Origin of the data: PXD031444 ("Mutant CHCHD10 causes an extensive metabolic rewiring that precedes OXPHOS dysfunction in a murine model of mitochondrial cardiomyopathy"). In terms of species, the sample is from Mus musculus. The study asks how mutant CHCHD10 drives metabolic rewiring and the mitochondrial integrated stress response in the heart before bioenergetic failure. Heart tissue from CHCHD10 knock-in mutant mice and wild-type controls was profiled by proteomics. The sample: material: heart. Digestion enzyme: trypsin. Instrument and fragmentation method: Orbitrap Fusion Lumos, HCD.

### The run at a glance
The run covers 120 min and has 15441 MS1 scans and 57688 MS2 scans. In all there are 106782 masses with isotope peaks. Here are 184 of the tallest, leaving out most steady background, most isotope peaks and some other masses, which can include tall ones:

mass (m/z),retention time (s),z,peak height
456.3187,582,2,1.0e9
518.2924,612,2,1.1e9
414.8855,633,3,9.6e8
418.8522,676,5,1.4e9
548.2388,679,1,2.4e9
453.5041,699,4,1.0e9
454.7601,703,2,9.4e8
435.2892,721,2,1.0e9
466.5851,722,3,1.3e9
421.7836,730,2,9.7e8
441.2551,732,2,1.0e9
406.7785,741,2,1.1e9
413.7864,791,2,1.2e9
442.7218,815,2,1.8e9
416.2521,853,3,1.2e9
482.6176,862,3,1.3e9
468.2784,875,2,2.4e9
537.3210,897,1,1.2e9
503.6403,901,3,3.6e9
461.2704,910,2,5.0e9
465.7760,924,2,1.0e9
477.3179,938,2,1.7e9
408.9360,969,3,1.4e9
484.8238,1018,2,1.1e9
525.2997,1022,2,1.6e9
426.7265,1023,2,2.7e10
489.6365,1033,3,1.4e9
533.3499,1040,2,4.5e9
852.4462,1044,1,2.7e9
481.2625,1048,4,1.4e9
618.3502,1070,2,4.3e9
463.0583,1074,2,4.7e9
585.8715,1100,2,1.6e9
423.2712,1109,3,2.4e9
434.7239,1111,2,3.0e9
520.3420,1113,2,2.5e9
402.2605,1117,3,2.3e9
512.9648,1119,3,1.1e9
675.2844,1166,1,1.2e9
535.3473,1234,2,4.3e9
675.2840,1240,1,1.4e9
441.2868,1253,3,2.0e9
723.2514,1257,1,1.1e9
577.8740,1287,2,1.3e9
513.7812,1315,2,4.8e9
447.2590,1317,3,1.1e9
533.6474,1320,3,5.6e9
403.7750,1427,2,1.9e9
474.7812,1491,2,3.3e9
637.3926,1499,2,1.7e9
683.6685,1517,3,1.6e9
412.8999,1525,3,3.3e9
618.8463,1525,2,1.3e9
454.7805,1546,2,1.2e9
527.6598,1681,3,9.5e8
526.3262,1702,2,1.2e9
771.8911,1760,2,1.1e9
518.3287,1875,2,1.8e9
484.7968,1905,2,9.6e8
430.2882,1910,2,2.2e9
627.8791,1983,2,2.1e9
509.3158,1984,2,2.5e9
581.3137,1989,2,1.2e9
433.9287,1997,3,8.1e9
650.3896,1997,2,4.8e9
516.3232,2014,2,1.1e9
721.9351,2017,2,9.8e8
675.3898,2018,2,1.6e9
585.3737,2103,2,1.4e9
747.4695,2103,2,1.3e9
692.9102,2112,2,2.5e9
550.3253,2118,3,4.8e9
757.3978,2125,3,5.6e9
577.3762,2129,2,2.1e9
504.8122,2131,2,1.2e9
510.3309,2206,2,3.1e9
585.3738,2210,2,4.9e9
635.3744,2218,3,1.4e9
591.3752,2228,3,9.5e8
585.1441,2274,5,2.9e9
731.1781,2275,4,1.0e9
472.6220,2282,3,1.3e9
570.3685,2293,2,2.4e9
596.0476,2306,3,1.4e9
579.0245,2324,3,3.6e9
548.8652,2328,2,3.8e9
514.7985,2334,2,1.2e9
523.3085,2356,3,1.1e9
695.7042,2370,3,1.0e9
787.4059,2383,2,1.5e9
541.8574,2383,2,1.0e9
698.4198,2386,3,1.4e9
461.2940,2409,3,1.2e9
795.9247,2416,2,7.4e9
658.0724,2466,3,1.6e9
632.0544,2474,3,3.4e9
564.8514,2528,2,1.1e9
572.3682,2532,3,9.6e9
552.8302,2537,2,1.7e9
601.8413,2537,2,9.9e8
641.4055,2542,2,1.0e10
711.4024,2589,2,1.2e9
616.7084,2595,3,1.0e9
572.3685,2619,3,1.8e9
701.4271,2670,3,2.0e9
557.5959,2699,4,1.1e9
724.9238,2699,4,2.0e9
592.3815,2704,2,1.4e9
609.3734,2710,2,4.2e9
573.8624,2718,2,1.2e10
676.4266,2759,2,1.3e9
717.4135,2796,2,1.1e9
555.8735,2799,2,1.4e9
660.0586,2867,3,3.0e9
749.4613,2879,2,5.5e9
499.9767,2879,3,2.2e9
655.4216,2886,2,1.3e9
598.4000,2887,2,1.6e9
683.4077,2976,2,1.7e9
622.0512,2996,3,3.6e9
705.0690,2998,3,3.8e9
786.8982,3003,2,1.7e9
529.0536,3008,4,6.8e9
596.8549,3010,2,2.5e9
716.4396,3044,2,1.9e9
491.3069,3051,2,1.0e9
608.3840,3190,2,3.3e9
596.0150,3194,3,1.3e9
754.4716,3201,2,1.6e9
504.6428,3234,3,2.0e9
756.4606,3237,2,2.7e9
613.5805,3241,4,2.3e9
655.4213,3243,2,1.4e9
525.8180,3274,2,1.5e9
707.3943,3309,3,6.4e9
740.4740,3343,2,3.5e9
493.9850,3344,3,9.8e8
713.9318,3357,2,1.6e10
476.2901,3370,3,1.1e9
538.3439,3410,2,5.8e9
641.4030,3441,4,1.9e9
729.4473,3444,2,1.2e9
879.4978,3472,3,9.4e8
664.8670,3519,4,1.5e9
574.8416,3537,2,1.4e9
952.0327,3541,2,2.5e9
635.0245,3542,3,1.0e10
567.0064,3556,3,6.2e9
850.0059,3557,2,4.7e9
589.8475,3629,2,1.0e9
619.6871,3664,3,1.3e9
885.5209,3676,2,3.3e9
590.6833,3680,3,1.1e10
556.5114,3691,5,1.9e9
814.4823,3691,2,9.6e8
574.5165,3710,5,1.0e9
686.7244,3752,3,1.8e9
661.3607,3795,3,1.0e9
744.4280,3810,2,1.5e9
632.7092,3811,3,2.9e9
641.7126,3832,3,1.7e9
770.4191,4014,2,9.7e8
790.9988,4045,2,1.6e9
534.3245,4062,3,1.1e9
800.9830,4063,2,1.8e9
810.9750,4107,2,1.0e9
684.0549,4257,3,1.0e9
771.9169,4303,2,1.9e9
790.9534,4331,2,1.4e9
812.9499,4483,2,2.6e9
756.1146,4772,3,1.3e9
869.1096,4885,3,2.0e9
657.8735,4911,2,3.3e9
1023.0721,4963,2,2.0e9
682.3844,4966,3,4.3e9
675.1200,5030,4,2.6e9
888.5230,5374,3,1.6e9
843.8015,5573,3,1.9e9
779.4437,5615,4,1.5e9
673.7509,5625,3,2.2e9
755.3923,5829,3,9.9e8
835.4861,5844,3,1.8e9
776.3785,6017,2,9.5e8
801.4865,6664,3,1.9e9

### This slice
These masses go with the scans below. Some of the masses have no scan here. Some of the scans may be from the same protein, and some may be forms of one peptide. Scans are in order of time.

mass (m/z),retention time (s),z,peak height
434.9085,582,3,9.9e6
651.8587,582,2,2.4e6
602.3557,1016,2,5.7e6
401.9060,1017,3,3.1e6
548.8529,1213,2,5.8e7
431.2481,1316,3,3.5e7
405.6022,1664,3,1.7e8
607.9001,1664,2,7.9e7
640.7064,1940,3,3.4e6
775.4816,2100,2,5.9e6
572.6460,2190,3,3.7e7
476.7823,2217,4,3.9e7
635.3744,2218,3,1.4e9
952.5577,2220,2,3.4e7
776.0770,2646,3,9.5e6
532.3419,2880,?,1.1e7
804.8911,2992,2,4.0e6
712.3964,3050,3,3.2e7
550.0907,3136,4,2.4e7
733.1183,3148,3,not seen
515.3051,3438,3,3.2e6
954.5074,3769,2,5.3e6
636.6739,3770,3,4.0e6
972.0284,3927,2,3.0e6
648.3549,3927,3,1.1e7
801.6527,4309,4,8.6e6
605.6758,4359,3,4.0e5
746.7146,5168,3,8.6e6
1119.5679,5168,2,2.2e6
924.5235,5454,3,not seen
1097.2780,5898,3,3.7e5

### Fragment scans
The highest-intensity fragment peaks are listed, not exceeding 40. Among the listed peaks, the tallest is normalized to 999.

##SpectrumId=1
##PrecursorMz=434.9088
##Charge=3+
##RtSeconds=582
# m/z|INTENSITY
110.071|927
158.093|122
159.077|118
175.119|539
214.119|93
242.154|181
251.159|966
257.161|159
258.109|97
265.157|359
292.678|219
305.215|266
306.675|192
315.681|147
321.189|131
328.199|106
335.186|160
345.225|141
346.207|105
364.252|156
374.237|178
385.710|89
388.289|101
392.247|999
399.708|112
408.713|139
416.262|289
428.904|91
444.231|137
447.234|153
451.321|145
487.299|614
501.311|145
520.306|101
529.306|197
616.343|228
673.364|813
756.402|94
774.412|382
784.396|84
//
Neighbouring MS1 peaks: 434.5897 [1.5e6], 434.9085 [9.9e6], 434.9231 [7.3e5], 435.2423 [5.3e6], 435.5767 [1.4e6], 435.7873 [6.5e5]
Peaks accounted for:
  175.119 y1 +R
  345.225 y3 +AV
  416.262 y4 +A
  487.299 y5 +A
  616.343 y6 +E
  673.364 y7 +G
  774.412 y8 +T
  392.247 b1 +[TMTpro]-S
  529.306 b2 +H
  265.157 b2^2
  315.681 b3^2 +T
  408.713 b5^2 +GE
  444.231 b6^2 +A
  158.093 y1-17
  257.161 y2-17
  328.199 y3-17
  756.402 y8-18
  447.234 y9-18^2
  306.675 b3-18^2
  335.186 b4-18^2
  399.708 b5-18^2
  364.252 a1
  501.311 a2
  428.904 p-18^3
  159.077 internal-TG
  214.119 internal-AAA
  258.109 internal-GEA
  110.071 imm H
  305.215 intact tag
ID: [TMTpro]-SHTGEAAAVR (confidence 0.99)
Source protein: Bcl-2-like protein 13 (Bcl2l13, P59017)

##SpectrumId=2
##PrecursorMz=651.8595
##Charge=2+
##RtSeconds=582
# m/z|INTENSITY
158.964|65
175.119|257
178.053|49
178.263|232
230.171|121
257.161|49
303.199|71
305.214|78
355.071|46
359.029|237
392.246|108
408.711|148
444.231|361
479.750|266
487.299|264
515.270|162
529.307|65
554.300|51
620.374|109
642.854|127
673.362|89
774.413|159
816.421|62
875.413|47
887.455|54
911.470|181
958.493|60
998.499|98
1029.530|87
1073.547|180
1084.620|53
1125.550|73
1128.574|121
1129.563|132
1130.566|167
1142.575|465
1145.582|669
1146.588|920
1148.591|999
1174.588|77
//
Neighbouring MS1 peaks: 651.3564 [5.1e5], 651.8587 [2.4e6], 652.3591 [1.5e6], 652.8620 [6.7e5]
The same neutral mass as scan 1, at another charge and at about the same time. Shared peaks include scan 1's b1, b2, b5^2, b6^2, y1, y5, y7 and y8.
Peaks accounted for:
  175.119 y1 +R
  487.299 y5
  673.362 y7 +GE
  774.413 y8 +T
  911.470 y9 +H
  392.246 b1 +[TMTpro]-S
  529.307 b2 +H
  816.421 b5 +TGE
  408.711 b5^2
  887.455 b6 +A
  444.231 b6^2
  958.493 b7 +A
  479.750 b7^2
  1029.530 b8 +A
  515.270 b8^2
  257.161 y2-17
  642.854 p-18^2
  305.214 intact tag
ID: [TMTpro]-SHTGEAAAVR (confidence 0.99)
Source protein: Bcl-2-like protein 13 (Bcl2l13, P59017)

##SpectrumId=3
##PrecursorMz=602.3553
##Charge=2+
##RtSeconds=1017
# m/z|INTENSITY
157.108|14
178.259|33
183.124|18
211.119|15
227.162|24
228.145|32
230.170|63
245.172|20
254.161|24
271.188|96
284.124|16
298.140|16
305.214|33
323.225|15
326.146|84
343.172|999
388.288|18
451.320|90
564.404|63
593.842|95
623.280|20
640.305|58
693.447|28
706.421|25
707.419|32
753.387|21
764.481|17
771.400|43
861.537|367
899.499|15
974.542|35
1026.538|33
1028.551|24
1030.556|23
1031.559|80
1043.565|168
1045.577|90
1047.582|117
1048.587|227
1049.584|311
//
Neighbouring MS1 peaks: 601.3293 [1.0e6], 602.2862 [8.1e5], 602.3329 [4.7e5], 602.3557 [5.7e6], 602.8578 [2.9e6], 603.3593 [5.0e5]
Peaks accounted for:
  451.320 y1 +K[TMTpro]
  564.404 y2 +L
  693.447 y3 +E
  764.481 y4 +A
  861.537 y5 +P
  228.145 b2 +RA
  343.172 b3 +D
  640.305 b6 +PAE
  753.387 b7 +L
  211.119 b2-17
  326.146 b3-17
  623.280 b6-17
  593.842 p-17^2
  284.124 internal-ADP
  298.140 internal-PAE
  305.214 intact tag
ID: RADPAELK[TMTpro] (confidence 0.99)
Source protein: Electrogenic aspartate/glutamate antiporter SLC25A13, mitochondrial (Slc25a13, Q9QXX4)

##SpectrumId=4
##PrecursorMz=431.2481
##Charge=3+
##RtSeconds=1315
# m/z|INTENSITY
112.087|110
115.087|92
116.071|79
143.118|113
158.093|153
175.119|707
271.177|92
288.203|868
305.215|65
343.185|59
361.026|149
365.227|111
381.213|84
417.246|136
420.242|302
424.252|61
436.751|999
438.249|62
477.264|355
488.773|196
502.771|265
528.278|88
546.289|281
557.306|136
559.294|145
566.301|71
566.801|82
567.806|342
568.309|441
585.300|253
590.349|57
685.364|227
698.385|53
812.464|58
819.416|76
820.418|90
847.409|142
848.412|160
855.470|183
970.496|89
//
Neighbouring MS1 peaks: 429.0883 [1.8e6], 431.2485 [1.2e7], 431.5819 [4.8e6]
Peaks accounted for:
  175.119 y1 +R
  288.203 y2 +I
  417.246 y3 +E
  546.289 y4 +E
  436.751 y7^2 +GLR
  420.242 b1 +[TMTpro]-D
  477.264 b2 +G
  590.349 b3 +L
  438.249 b5^2 +RE
  502.771 b6^2 +E
  158.093 y1-17
  271.177 y2-17
  528.278 y4-18
  685.364 y5-17
  343.185 y5-17^2
  855.470 y7-17
  112.087 imm R-17
  305.215 intact tag
ID: [TMTpro]-DGLREEIR (confidence 0.99)
Source protein: Syncoilin (Sync, Q9EPM5)

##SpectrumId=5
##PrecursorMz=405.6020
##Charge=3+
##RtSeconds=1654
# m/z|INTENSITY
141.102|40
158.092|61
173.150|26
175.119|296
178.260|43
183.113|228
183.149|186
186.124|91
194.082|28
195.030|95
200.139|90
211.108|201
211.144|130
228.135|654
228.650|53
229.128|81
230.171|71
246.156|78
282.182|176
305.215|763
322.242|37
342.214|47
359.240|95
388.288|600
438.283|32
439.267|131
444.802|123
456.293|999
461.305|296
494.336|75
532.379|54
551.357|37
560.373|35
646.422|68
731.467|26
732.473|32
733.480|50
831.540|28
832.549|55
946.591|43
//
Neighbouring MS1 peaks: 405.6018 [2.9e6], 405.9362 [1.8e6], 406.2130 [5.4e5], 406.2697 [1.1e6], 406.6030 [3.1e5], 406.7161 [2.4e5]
Peaks accounted for:
  175.119 y1 +R
  246.156 y2 +A
  359.240 y3 +L
  456.293 y4 +P
  228.650 y4^2
  444.802 y5^2 +K[TMTpro]
  494.336 y6^2 +V
  551.357 y7^2 +N
  228.135 b2 +LN
  158.092 y1-17
  229.128 y2-17
  342.214 y3-17
  438.283 y4-18
  439.267 y4-17
  211.108 b2-17
  200.139 a2
  183.149 internal-PL-28
  211.144 internal-PL
  282.182 internal-PLA
  532.379 internal-VK[TMTpro]
  646.422 internal-NVK[TMTpro]
  305.215 intact tag
ID: LNVK[TMTpro]PLAR (confidence 0.99)
Source protein: Acetyl-CoA acetyltransferase, mitochondrial (Acat1, Q8QZT1)

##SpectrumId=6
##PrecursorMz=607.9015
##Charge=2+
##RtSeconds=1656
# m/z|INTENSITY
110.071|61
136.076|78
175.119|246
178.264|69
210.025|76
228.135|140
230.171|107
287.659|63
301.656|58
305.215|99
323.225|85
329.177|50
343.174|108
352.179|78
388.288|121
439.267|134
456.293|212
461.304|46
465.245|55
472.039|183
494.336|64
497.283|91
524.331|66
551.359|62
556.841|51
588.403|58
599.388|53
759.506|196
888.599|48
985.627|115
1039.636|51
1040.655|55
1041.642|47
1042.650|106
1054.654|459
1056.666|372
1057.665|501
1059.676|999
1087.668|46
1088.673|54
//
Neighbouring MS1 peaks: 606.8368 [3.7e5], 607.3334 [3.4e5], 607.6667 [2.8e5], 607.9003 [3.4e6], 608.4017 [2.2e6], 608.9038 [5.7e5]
Same neutral mass as scan 5, in a different charge state and at about the same time. Shared peaks include scan 5's b2, y1, y4, y6^2 and y7^2.
Peaks accounted for:
  175.119 y1 +R
  456.293 y4 +PLA
  888.599 y5 +K[TMTpro]
  494.336 y6^2 +V
  551.359 y7^2 +N
  228.135 b2 +LN
  759.506 b4 +VK[TMTpro]
  439.267 y4-17
  599.388 p-17^2
  305.215 intact tag
ID: LNVK[TMTpro]PLAR (confidence 0.99)
Source protein: Acetyl-CoA acetyltransferase, mitochondrial (Acat1, Q8QZT1)

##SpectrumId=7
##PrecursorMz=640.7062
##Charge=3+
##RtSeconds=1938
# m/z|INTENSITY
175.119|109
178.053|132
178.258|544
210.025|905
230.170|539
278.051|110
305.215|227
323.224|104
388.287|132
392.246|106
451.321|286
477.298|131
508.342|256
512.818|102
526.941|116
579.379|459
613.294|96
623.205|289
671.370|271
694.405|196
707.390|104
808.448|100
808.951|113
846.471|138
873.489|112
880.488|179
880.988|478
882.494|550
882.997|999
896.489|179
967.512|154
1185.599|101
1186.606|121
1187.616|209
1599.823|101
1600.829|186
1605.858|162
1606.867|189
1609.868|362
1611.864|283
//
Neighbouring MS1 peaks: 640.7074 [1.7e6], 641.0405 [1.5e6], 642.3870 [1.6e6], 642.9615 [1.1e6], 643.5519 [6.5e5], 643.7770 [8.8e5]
Peaks accounted for:
  451.321 y1 +K[TMTpro]
  508.342 y2 +G
  579.379 y3 +A
  694.405 y4 +D
  896.489 y5 +W[Oxidation]
  967.512 y6 +A
  392.246 b1 +[TMTpro]-S
  477.298 b3^2 +K[TMTpro]E
  512.818 b4^2 +A
  671.370 b6^2 +W[Oxidation]D
  305.215 intact tag
ID: [TMTpro]-SK[TMTpro]EAW[Oxidation]DAGK[TMTpro] (confidence 0.90)
Source protein: Acetyl-CoA acetyltransferase, mitochondrial (Acat1, Q8QZT1)

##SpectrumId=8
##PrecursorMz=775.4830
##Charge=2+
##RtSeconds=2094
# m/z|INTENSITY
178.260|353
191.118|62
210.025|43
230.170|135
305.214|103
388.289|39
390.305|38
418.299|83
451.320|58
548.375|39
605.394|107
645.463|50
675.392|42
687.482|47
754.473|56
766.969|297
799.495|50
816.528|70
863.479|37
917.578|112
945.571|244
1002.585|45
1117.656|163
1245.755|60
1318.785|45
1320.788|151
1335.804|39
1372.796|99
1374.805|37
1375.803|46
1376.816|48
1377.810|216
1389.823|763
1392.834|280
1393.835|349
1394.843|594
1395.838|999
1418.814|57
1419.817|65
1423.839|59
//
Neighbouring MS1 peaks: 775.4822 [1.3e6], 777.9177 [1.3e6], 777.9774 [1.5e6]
Peaks accounted for:
  451.320 y1 +K[TMTpro]
  548.375 y2 +P
  605.394 y3 +G
  863.479 y5 +EE
  418.299 b1 +[TMTpro]-I
  687.482 b3 +LR
  816.528 b4 +E
  945.571 b5 +E
  1002.585 b6 +G
  799.495 b4-17
  390.305 a1
  917.578 a5
  766.969 p-17^2
  305.214 intact tag
ID: [TMTpro]-ILREEGPK[TMTpro] (confidence 0.99)
Source protein: Electrogenic aspartate/glutamate antiporter SLC25A13, mitochondrial (Slc25a13, Q9QXX4)

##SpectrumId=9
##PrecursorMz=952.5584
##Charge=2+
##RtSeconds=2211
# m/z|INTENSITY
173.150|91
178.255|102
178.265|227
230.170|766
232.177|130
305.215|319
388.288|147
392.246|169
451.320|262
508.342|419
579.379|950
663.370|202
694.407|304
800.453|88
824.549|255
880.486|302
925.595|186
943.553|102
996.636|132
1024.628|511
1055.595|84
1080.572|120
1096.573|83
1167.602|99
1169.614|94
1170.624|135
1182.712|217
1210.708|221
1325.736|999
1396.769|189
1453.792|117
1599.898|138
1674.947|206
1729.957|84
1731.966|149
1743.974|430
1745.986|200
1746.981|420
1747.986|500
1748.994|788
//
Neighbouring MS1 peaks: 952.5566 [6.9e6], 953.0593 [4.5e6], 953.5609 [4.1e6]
Compared with scan 7, the neutral mass is about 15.99 Da lighter. Recurring here: that scan's b1, y1, y2, y3 and y4. Shifted by that mass, divided by the ion's charge: scan 7's b6^2 to 663.370, y5 to 880.486.
Peaks accounted for:
  451.320 y1 +K[TMTpro]
  508.342 y2 +G
  579.379 y3 +A
  694.407 y4 +D
  880.486 y5 +W
  1080.572 y7 +EA
  392.246 b1 +[TMTpro]-S
  824.549 b2 +K[TMTpro]
  1024.628 b4 +EA
  1210.708 b5 +W
  1325.736 b6 +D
  663.370 b6^2
  1396.769 b7 +A
  1453.792 b8 +G
  925.595 a3
  996.636 a4
  1182.712 a5
  943.553 p-18^2
  305.215 intact tag
ID: [TMTpro]-SK[TMTpro]EAWDAGK[TMTpro] (confidence 0.99)
Source protein: Acetyl-CoA acetyltransferase, mitochondrial (Acat1, Q8QZT1)

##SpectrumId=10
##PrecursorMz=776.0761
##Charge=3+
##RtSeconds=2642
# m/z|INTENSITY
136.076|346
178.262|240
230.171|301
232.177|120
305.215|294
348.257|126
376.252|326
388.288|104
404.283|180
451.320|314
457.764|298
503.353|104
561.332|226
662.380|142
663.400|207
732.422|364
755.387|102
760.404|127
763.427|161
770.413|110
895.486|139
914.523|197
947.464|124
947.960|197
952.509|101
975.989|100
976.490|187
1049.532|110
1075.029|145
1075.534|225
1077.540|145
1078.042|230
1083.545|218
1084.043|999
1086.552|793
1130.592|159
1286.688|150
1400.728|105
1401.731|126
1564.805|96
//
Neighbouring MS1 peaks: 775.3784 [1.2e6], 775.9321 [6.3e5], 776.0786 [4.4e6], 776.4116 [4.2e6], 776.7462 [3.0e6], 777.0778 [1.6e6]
Peaks accounted for:
  451.320 y1 +K[TMTpro]
  914.523 y4 +C[Carbamidomethyl]FR
  457.764 y4^2
  1130.592 y6 +TD
  1286.688 y8 +GV
  1400.728 y9 +N
  975.989 y14^2
  376.252 b1 +[TMTpro]-A
  561.332 b3 +GQ
  662.380 b4 +T
  763.427 b5 +T
  348.257 a1
  136.076 imm Y
  305.215 intact tag
  976.490 y14^2 isotope
  1401.731 y9 isotope
ID: [TMTpro]-AGQTTYNGVTDC[Carbamidomethyl]FRK[TMTpro] (confidence 0.99)
Source protein: Electrogenic aspartate/glutamate antiporter SLC25A13, mitochondrial (Slc25a13, Q9QXX4)

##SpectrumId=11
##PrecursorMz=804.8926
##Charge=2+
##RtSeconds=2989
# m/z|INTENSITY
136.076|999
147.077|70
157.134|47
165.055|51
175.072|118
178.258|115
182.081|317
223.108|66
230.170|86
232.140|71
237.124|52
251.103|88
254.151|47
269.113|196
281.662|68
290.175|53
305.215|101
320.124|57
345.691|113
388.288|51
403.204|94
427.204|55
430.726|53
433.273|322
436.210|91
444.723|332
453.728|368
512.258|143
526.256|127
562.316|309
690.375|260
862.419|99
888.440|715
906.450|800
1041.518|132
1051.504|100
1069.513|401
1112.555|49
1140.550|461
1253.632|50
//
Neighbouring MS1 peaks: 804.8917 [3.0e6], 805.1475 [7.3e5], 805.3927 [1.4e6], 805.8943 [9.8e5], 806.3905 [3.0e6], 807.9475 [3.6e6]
Peaks accounted for:
  182.081 y1 +Y
  269.113 y2 +S
  433.273 b1 +[TMTpro]-Q
  562.316 b2 +E
  690.375 b3 +Q
  906.450 b5 +DT
  1069.513 b6 +Y
  1140.550 b7 +A
  1253.632 b8 +L
  251.103 y2-18
  888.440 b5-18
  1051.504 b6-18
  1041.518 a6
  1112.555 a7
  147.077 internal-SS-28
  175.072 internal-SS
  136.076 imm Y
  305.215 intact tag
ID: [TMTpro]-QEQDTYALSSY (confidence 0.99)
Source protein: Acetyl-CoA acetyltransferase, mitochondrial (Acat1, Q8QZT1)

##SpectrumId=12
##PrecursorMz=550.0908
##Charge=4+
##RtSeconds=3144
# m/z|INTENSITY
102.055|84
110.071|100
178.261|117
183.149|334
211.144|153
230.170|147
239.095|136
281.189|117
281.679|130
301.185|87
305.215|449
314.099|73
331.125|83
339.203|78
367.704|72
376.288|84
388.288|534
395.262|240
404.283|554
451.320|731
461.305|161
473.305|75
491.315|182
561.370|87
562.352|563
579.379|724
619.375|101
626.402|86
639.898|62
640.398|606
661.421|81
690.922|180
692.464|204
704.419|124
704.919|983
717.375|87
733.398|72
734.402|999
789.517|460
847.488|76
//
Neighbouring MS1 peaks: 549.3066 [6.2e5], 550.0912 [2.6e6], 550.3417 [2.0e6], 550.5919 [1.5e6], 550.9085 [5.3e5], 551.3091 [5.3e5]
Peaks accounted for:
  451.320 y1 +K[TMTpro]
  579.379 y2 +Q
  692.464 y3 +L
  789.517 y4 +P
  395.262 y4^2
  404.283 b1 +[TMTpro]-V
  491.315 b2 +S
  619.375 b3 +Q
  734.402 b4 +D
  847.488 b5 +L
  640.398 b6^2 +K[TMTpro]
  704.919 b7^2 +E
  561.370 y2-18
  562.352 y2-17
  281.679 y2-17^2
  473.305 b2-18
  717.375 b4-17
  376.288 a1
  183.149 internal-PL-28
  211.144 internal-PL
  331.125 internal-SQD
  339.203 internal-PLQ
  661.421 internal-DLK[TMTpro]
  102.055 imm E
  305.215 intact tag
ID: [TMTpro]-VSQDLK[TMTpro]EPLQK[TMTpro] (confidence 0.99)
Source protein: Bcl-2-like protein 13 (Bcl2l13, P59017)

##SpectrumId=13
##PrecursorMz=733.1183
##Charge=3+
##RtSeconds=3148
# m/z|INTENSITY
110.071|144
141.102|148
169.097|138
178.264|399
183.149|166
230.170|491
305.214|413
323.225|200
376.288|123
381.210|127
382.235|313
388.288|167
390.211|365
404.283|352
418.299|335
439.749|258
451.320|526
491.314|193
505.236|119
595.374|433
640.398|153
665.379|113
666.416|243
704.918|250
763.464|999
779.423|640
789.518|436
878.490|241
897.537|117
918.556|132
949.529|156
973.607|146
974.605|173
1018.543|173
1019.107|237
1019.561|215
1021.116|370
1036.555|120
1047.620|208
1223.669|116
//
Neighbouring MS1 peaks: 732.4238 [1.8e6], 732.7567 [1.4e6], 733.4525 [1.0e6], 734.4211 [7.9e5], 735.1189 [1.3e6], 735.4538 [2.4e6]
The same neutral mass as scan 12, at another charge and at about the same time. Recurring here: that scan's b1, b2, b6^2, b7^2, y1 and y4.
Peaks accounted for:
  451.320 y1 +K[TMTpro]
  789.518 y4 +PLQ
  918.556 y5 +E
  897.537 y10^2
  404.283 b1 +[TMTpro]-V
  491.314 b2 +S
  640.398 b6^2
  704.918 b7^2 +E
  376.288 a1
  305.214 intact tag
ID: [TMTpro]-VSQDLK[TMTpro]EPLQK[TMTpro] (confidence 0.99)
Source protein: Bcl-2-like protein 13 (Bcl2l13, P59017)
Apparently also in the isolation window: [TMTpro]-SVSSNVASVSPIPAGSK[TMTpro], 3+, precursor 732.42. Ions: y3 595.374, b4 665.379, y5 763.464, b5 779.423, b6 878.490, b7 949.529, y7 973.607, b8 1036.555

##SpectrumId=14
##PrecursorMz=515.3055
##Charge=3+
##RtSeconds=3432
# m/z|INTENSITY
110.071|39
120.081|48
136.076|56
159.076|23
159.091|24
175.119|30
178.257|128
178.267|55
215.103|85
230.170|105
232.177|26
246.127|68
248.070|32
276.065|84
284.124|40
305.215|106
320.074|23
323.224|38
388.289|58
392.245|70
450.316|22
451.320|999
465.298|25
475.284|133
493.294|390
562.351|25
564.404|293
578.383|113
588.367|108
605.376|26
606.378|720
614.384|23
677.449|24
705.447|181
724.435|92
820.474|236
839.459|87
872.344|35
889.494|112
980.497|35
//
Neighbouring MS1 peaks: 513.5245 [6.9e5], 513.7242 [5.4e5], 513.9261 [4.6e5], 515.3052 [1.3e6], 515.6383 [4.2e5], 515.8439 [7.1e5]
Peaks accounted for:
  451.320 y1 +K[TMTpro]
  564.404 y2 +L
  724.435 y3 +C[Carbamidomethyl]
  839.459 y4 +D
  392.245 b1 +[TMTpro]-S
  493.294 b2 +T
  606.378 b3 +I
  705.447 b4 +V
  820.474 b5 +D
  980.497 b6 +C[Carbamidomethyl]
  475.284 b2-18
  588.367 b3-18
  465.298 a2
  578.383 a3
  677.449 a4
  215.103 internal-VD
  248.070 internal-DC[Carbamidomethyl]-28
  276.065 internal-DC[Carbamidomethyl]
  305.215 intact tag
ID: [TMTpro]-STIVDC[Carbamidomethyl]LK[TMTpro] (confidence 0.99)
Source protein: AP-1 complex subunit gamma-1 (Ap1g1, P22892)

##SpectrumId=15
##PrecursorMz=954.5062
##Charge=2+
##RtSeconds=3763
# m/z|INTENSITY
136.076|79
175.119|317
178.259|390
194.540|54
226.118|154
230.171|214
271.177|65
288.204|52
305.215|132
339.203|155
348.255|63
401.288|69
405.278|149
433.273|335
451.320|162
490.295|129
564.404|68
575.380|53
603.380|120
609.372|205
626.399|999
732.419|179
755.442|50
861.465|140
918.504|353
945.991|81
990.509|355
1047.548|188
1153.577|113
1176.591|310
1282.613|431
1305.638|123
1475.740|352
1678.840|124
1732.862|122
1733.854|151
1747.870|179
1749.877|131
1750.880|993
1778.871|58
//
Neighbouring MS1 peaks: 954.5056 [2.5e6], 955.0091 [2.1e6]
Peaks accounted for:
  175.119 y1 +R
  288.204 y2 +L
  401.288 y3 +L
  626.399 y5 +PQ
  755.442 y6 +E
  918.504 y7 +Y
  1047.548 y8 +E
  1176.591 y9 +E
  1305.638 y10 +E
  1475.740 y12 +GL
  433.273 b1 +[TMTpro]-Q
  490.295 b2 +G
  603.380 b3 +L
  732.419 b4 +E
  861.465 b5 +E
  990.509 b6 +E
  1153.577 b7 +Y
  1282.613 b8 +E
  271.177 y2-17
  609.372 y5-17
  405.278 a1
  575.380 a3
  945.991 p-17^2
  226.118 internal-PQ
  339.203 internal-PQL
  136.076 imm Y
  305.215 intact tag
ID: [TMTpro]-QGLEEEYEPQLLR (confidence 0.99)
Source protein: Syncoilin (Sync, Q9EPM5)

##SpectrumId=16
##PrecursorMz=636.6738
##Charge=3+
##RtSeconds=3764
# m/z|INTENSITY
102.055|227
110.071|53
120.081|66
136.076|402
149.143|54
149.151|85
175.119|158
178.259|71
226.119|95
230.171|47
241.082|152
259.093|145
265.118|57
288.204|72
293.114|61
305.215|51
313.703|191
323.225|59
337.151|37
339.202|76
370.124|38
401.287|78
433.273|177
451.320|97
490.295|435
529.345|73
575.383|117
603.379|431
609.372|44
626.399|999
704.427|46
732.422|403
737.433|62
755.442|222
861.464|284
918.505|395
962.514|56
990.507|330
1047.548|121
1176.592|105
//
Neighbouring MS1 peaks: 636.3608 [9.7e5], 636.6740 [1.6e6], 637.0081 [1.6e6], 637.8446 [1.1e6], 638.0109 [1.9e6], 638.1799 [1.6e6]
Same neutral mass as scan 15, in a different charge state and at about the same time. The peaks in common include that scan's y1, y2, y3, y5, y6, y7, y8 and y9.
Peaks accounted for:
  175.119 y1 +R
  288.204 y2 +L
  401.287 y3 +L
  529.345 y4 +Q
  626.399 y5 +P
  313.703 y5^2
  755.442 y6 +E
  918.505 y7 +Y
  1047.548 y8 +E
  1176.592 y9 +E
  433.273 b1 +[TMTpro]-Q
  490.295 b2 +G
  603.379 b3 +L
  732.422 b4 +E
  861.464 b5 +E
  990.507 b6 +E
  609.372 y5-17
  737.433 y6-18
  575.383 a3
  704.427 a4
  962.514 a6
  226.119 internal-PQ
  241.082 internal-EE-18
  259.093 internal-EE
  265.118 internal-EY-28
  293.114 internal-EY
  339.202 internal-PQL
  102.055 imm E
  136.076 imm Y
  305.215 intact tag
ID: [TMTpro]-QGLEEEYEPQLLR (confidence 0.99)
Source protein: Syncoilin (Sync, Q9EPM5)

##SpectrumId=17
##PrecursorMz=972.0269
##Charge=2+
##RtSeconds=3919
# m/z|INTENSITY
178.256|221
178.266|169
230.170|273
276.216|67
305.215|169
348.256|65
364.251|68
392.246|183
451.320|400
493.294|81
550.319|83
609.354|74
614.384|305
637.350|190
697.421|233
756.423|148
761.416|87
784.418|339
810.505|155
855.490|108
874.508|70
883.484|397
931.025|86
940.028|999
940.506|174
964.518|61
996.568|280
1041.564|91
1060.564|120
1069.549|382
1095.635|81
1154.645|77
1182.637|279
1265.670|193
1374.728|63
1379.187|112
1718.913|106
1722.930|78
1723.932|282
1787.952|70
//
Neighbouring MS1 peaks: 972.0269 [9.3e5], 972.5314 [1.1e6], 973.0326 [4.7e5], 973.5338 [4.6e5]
Peaks accounted for:
  451.320 y1 +K[TMTpro]
  614.384 y2 +Y
  761.416 y3 +M[Oxidation]
  874.508 y4 +L
  1060.564 y6 +GE
  392.246 b1 +[TMTpro]-S
  493.294 b2 +T
  550.319 b3 +G
  637.350 b4 +S
  784.418 b5 +F
  883.484 b6 +V
  940.506 b7 +G
  1069.549 b8 +E
  1182.637 b9 +L
  697.421 y3-64
  810.505 y4-64
  996.568 y6-64
  1095.635 y7-64
  1265.670 b10-64
  364.251 a1
  609.354 a4
  756.423 a5
  855.490 a6
  1154.645 a9
  940.028 p-64^2
  305.215 intact tag
ID: [TMTpro]-STGSFVGELM[Oxidation]YK[TMTpro] (confidence 0.99)
Source protein: Electrogenic aspartate/glutamate antiporter SLC25A13, mitochondrial (Slc25a13, Q9QXX4)

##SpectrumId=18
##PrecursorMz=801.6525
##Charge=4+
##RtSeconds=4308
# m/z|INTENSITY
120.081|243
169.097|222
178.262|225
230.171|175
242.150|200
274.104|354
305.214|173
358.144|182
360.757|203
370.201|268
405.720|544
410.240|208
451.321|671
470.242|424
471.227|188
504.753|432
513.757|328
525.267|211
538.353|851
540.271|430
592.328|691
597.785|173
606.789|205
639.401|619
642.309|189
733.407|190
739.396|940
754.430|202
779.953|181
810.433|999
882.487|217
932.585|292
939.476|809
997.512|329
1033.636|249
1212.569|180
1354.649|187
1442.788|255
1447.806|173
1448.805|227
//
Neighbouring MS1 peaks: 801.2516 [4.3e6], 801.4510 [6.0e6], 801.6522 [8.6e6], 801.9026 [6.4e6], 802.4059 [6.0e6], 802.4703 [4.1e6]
Peaks accounted for:
  451.321 y1 +K[TMTpro]
  538.353 y2 +S
  639.401 y3 +T
  754.430 y4 +D
  882.487 y6 +AG
  997.512 y7 +D
  592.328 b3 +[TMTpro]-GTE
  739.396 b4 +F
  810.433 b5 +A
  939.476 b6 +E
  1212.569 b9 +SAD
  1354.649 b11 +AA
  169.097 internal-PA
  242.150 internal-LQ
  274.104 internal-SAD
  410.240 internal-PALQ
  525.267 internal-PALQD
  120.081 imm F
  305.214 intact tag
ID: [TMTpro]-GTEFAESADAALQSDPALQDAGDTSK[TMTpro] (confidence 0.90)
Source protein: Glycophorin-C (Gypc, Q78HU7)

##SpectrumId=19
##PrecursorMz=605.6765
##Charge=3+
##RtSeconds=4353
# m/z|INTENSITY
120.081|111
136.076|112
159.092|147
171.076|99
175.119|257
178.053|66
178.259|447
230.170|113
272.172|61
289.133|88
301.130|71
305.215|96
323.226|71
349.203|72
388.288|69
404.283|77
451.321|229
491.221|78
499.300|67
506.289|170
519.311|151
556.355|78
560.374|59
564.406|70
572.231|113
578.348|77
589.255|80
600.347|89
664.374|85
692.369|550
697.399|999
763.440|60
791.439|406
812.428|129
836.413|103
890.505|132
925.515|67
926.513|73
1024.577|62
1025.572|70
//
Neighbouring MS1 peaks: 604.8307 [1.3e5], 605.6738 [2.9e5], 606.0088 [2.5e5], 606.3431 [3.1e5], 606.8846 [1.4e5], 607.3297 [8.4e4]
Peaks accounted for:
  175.119 y1 +R
  272.172 y2 +P
  499.300 y4 +IN
  600.347 y5 +T
  697.399 y6 +P
  349.203 y6^2
  812.428 y7 +D
  925.515 y8 +I
  1024.577 y9 +V
  506.289 b3 +[TMTpro]-GGS
  692.369 b4 +W
  791.439 b5 +V
  890.505 b6 +V
  664.374 a4
  763.440 a5
  159.092 imm W
  305.215 intact tag
  926.513 y8 isotope
  1025.572 y9 isotope
ID: [TMTpro]-GGSWVVIDPTINPR (confidence 0.99)
Source protein: Acetyl-CoA carboxylase 1 (Acaca, Q5SWU9)

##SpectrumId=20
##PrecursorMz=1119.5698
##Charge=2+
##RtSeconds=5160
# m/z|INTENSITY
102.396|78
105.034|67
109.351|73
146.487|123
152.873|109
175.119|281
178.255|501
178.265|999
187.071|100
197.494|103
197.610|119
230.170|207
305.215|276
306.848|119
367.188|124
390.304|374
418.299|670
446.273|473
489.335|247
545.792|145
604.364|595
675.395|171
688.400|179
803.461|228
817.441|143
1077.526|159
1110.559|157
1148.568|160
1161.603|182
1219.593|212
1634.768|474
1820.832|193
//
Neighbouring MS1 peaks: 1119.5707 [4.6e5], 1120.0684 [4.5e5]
Peaks accounted for:
  175.119 y1 +R
  446.273 y4 +ATV
  688.400 y6 +IE
  817.441 y7 +E
  1077.526 y9 +ME
  1148.568 y10 +A
  1219.593 y11 +A
  1634.768 y15
  1820.832 y17 +AD
  418.299 b1 +[TMTpro]-L
  489.335 b2 +A
  604.364 b3 +D
  675.395 b4 +A
  803.461 b5 +Q
  1161.603 b9
  390.304 a1
  1110.559 p-18^2
  187.071 internal-AD
  305.215 intact tag
ID: [TMTpro]-LADAQSEAAMEEIEATVR (confidence 0.99)
Source protein: Iron-sulfur cluster co-chaperone protein HscB (Hscb, Q8K3A0)

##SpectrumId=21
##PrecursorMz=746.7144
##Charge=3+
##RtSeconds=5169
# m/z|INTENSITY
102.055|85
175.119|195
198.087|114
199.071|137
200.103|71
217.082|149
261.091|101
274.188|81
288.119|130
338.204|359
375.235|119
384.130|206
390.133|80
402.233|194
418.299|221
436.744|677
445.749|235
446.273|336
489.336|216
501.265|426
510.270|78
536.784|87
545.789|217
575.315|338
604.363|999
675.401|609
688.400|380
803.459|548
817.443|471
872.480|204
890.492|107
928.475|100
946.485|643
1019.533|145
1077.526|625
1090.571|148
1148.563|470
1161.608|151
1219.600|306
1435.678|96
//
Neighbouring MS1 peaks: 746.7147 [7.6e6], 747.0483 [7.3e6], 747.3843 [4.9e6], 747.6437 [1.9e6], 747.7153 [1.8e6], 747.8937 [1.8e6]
The same neutral mass as scan 20, in a different charge state and at about the same time. Shared peaks include that scan's b9, y1, y4, y6, y7, y9, y10 and y11.
Peaks accounted for:
  175.119 y1 +R
  274.188 y2 +V
  375.235 y3 +T
  446.273 y4 +A
  575.315 y5 +E
  688.400 y6 +I
  817.443 y7 +E
  946.485 y8 +E
  1077.526 y9 +M
  1148.563 y10 +A
  1219.600 y11 +A
  1435.678 y13 +SE
  418.299 b1 +[TMTpro]-L
  489.336 b2 +A
  604.363 b3 +D
  675.401 b4 +A
  803.459 b5 +Q
  890.492 b6 +S
  1019.533 b7 +E
  1090.571 b8 +A
  1161.608 b9 +A
  928.475 y8-18
  872.480 b6-18
  199.071 internal-SE-18
  200.103 internal-AQ
  217.082 internal-SE
  261.091 internal-ME
  288.119 internal-SEA
  390.133 internal-MEE
  102.055 imm E
ID: [TMTpro]-LADAQSEAAMEEIEATVR (confidence 0.99)
Source protein: Iron-sulfur cluster co-chaperone protein HscB (Hscb, Q8K3A0)

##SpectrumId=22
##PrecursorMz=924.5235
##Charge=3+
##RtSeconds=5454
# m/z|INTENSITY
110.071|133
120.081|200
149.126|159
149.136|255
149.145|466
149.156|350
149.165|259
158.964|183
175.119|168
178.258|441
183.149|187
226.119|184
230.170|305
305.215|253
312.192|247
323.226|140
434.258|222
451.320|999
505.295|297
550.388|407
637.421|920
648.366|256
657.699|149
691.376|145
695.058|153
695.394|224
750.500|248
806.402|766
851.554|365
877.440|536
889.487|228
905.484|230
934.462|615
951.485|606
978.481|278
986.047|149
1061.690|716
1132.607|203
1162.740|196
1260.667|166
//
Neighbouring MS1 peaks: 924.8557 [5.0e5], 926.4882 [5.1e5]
Peaks accounted for:
  451.320 y1 +K[TMTpro]
  550.388 y2 +V
  637.421 y3 +S
  750.500 y4 +I
  851.554 y5 +T
  1061.690 y7 +PI
  1162.740 y8 +T
  312.192 internal-ITP
  120.081 imm F
  305.215 intact tag
ID: EAWDAGK[TMTpro]FASEITPITISVK[TMTpro] (confidence 0.90)
Source protein: Acetyl-CoA acetyltransferase, mitochondrial (Acat1, Q8QZT1)

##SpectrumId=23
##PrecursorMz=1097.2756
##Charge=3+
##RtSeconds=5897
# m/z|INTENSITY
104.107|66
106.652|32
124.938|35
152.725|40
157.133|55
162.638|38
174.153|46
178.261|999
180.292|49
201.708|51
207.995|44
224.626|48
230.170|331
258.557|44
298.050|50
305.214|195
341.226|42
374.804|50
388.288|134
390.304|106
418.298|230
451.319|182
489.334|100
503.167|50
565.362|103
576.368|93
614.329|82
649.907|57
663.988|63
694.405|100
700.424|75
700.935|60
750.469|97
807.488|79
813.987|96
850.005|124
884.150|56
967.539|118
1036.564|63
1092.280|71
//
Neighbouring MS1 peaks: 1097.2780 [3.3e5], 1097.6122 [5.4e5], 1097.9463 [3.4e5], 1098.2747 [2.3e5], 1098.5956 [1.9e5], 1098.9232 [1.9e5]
Peaks accounted for:
  451.319 y1 +K[TMTpro]
  565.362 y2 +N
  694.405 y3 +E
  807.488 y4 +L
  1036.564 y6 +ND
  418.298 b1 +[TMTpro]-L
  489.334 b2 +A
  576.368 b3 +S
  967.539 b6 +YLD
  700.424 b7^2 +K[TMTpro]
  813.987 b9^2 +VQ
  390.304 a1
  305.214 intact tag
ID: [TMTpro]-LASYLDK[TMTpro]VQALEEANNDLENK[TMTpro] (confidence 0.99)
Source protein: Keratin, type I cytoskeletal 9 (KRT9, P35527, Homo sapiens) (or a close relative), a common contaminant

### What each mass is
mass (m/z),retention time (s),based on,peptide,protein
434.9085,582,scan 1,[TMTpro]-SHTGEAAAVR,Bcl2l13
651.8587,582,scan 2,[TMTpro]-SHTGEAAAVR,Bcl2l13
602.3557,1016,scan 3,RADPAELK[TMTpro],Slc25a13
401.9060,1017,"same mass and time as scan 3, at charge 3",RADPAELK[TMTpro],Slc25a13
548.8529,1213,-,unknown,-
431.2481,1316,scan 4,[TMTpro]-DGLREEIR,Sync
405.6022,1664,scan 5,LNVK[TMTpro]PLAR,Acat1
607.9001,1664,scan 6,LNVK[TMTpro]PLAR,Acat1
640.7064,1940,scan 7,[TMTpro]-SK[TMTpro]EAW[Oxidation]DAGK[TMTpro],Acat1
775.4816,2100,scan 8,[TMTpro]-ILREEGPK[TMTpro],Slc25a13
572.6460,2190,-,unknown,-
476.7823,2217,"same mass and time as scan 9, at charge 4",[TMTpro]-SK[TMTpro]EAWDAGK[TMTpro],Acat1
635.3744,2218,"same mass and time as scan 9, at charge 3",[TMTpro]-SK[TMTpro]EAWDAGK[TMTpro],Acat1
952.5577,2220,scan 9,[TMTpro]-SK[TMTpro]EAWDAGK[TMTpro],Acat1
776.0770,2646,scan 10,[TMTpro]-AGQTTYNGVTDC[Carbamidomethyl]FRK[TMTpro],Slc25a13
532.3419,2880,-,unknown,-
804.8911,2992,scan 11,[TMTpro]-QEQDTYALSSY,Acat1
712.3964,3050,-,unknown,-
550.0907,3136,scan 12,[TMTpro]-VSQDLK[TMTpro]EPLQK[TMTpro],Bcl2l13
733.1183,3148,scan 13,[TMTpro]-VSQDLK[TMTpro]EPLQK[TMTpro],Bcl2l13
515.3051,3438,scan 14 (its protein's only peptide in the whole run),[TMTpro]-STIVDC[Carbamidomethyl]LK[TMTpro],Ap1g1 (rests on one peptide)
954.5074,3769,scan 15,[TMTpro]-QGLEEEYEPQLLR,Sync
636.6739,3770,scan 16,[TMTpro]-QGLEEEYEPQLLR,Sync
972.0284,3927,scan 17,[TMTpro]-STGSFVGELM[Oxidation]YK[TMTpro],Slc25a13
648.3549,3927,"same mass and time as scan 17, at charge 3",[TMTpro]-STGSFVGELM[Oxidation]YK[TMTpro],Slc25a13
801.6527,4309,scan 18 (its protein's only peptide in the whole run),[TMTpro]-GTEFAESADAALQSDPALQDAGDTSK[TMTpro],Gypc (rests on one peptide)
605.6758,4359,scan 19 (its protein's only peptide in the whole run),[TMTpro]-GGSWVVIDPTINPR,Acaca (rests on one peptide)
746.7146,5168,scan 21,[TMTpro]-LADAQSEAAMEEIEATVR,Hscb
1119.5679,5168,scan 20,[TMTpro]-LADAQSEAAMEEIEATVR,Hscb
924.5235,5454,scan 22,EAWDAGK[TMTpro]FASEITPITISVK[TMTpro],Acat1
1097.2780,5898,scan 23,[TMTpro]-LASYLDK[TMTpro]VQALEEANNDLENK[TMTpro],"KRT9 of Homo sapiens (or a close relative), a contaminant"

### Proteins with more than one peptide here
- Scans 1, 2, 12 and 13: 2 peptides of Bcl-2-like protein 13 (Bcl2l13, P59017). These scans cover residues 108-118 and 387-396 of its 434 residues.
- Scans 3, 8, 10 and 17: 4 peptides of Electrogenic aspartate/glutamate antiporter SLC25A13, mitochondrial (Slc25a13, Q9QXX4). These scans cover residues 11-18, 362-373 and 555-577 of its 676 residues.
- Scans 4, 15 and 16: 2 peptides of Syncoilin (Sync, Q9EPM5). These scans cover residues 222-229 and 326-338 of its 470 residues.
- Scans 5, 6, 7, 9, 11 and 22: 4 peptides of Acetyl-CoA acetyltransferase, mitochondrial (Acat1, Q8QZT1). These scans cover residues 206-216, 219-240 and 301-308 of its 424 residues.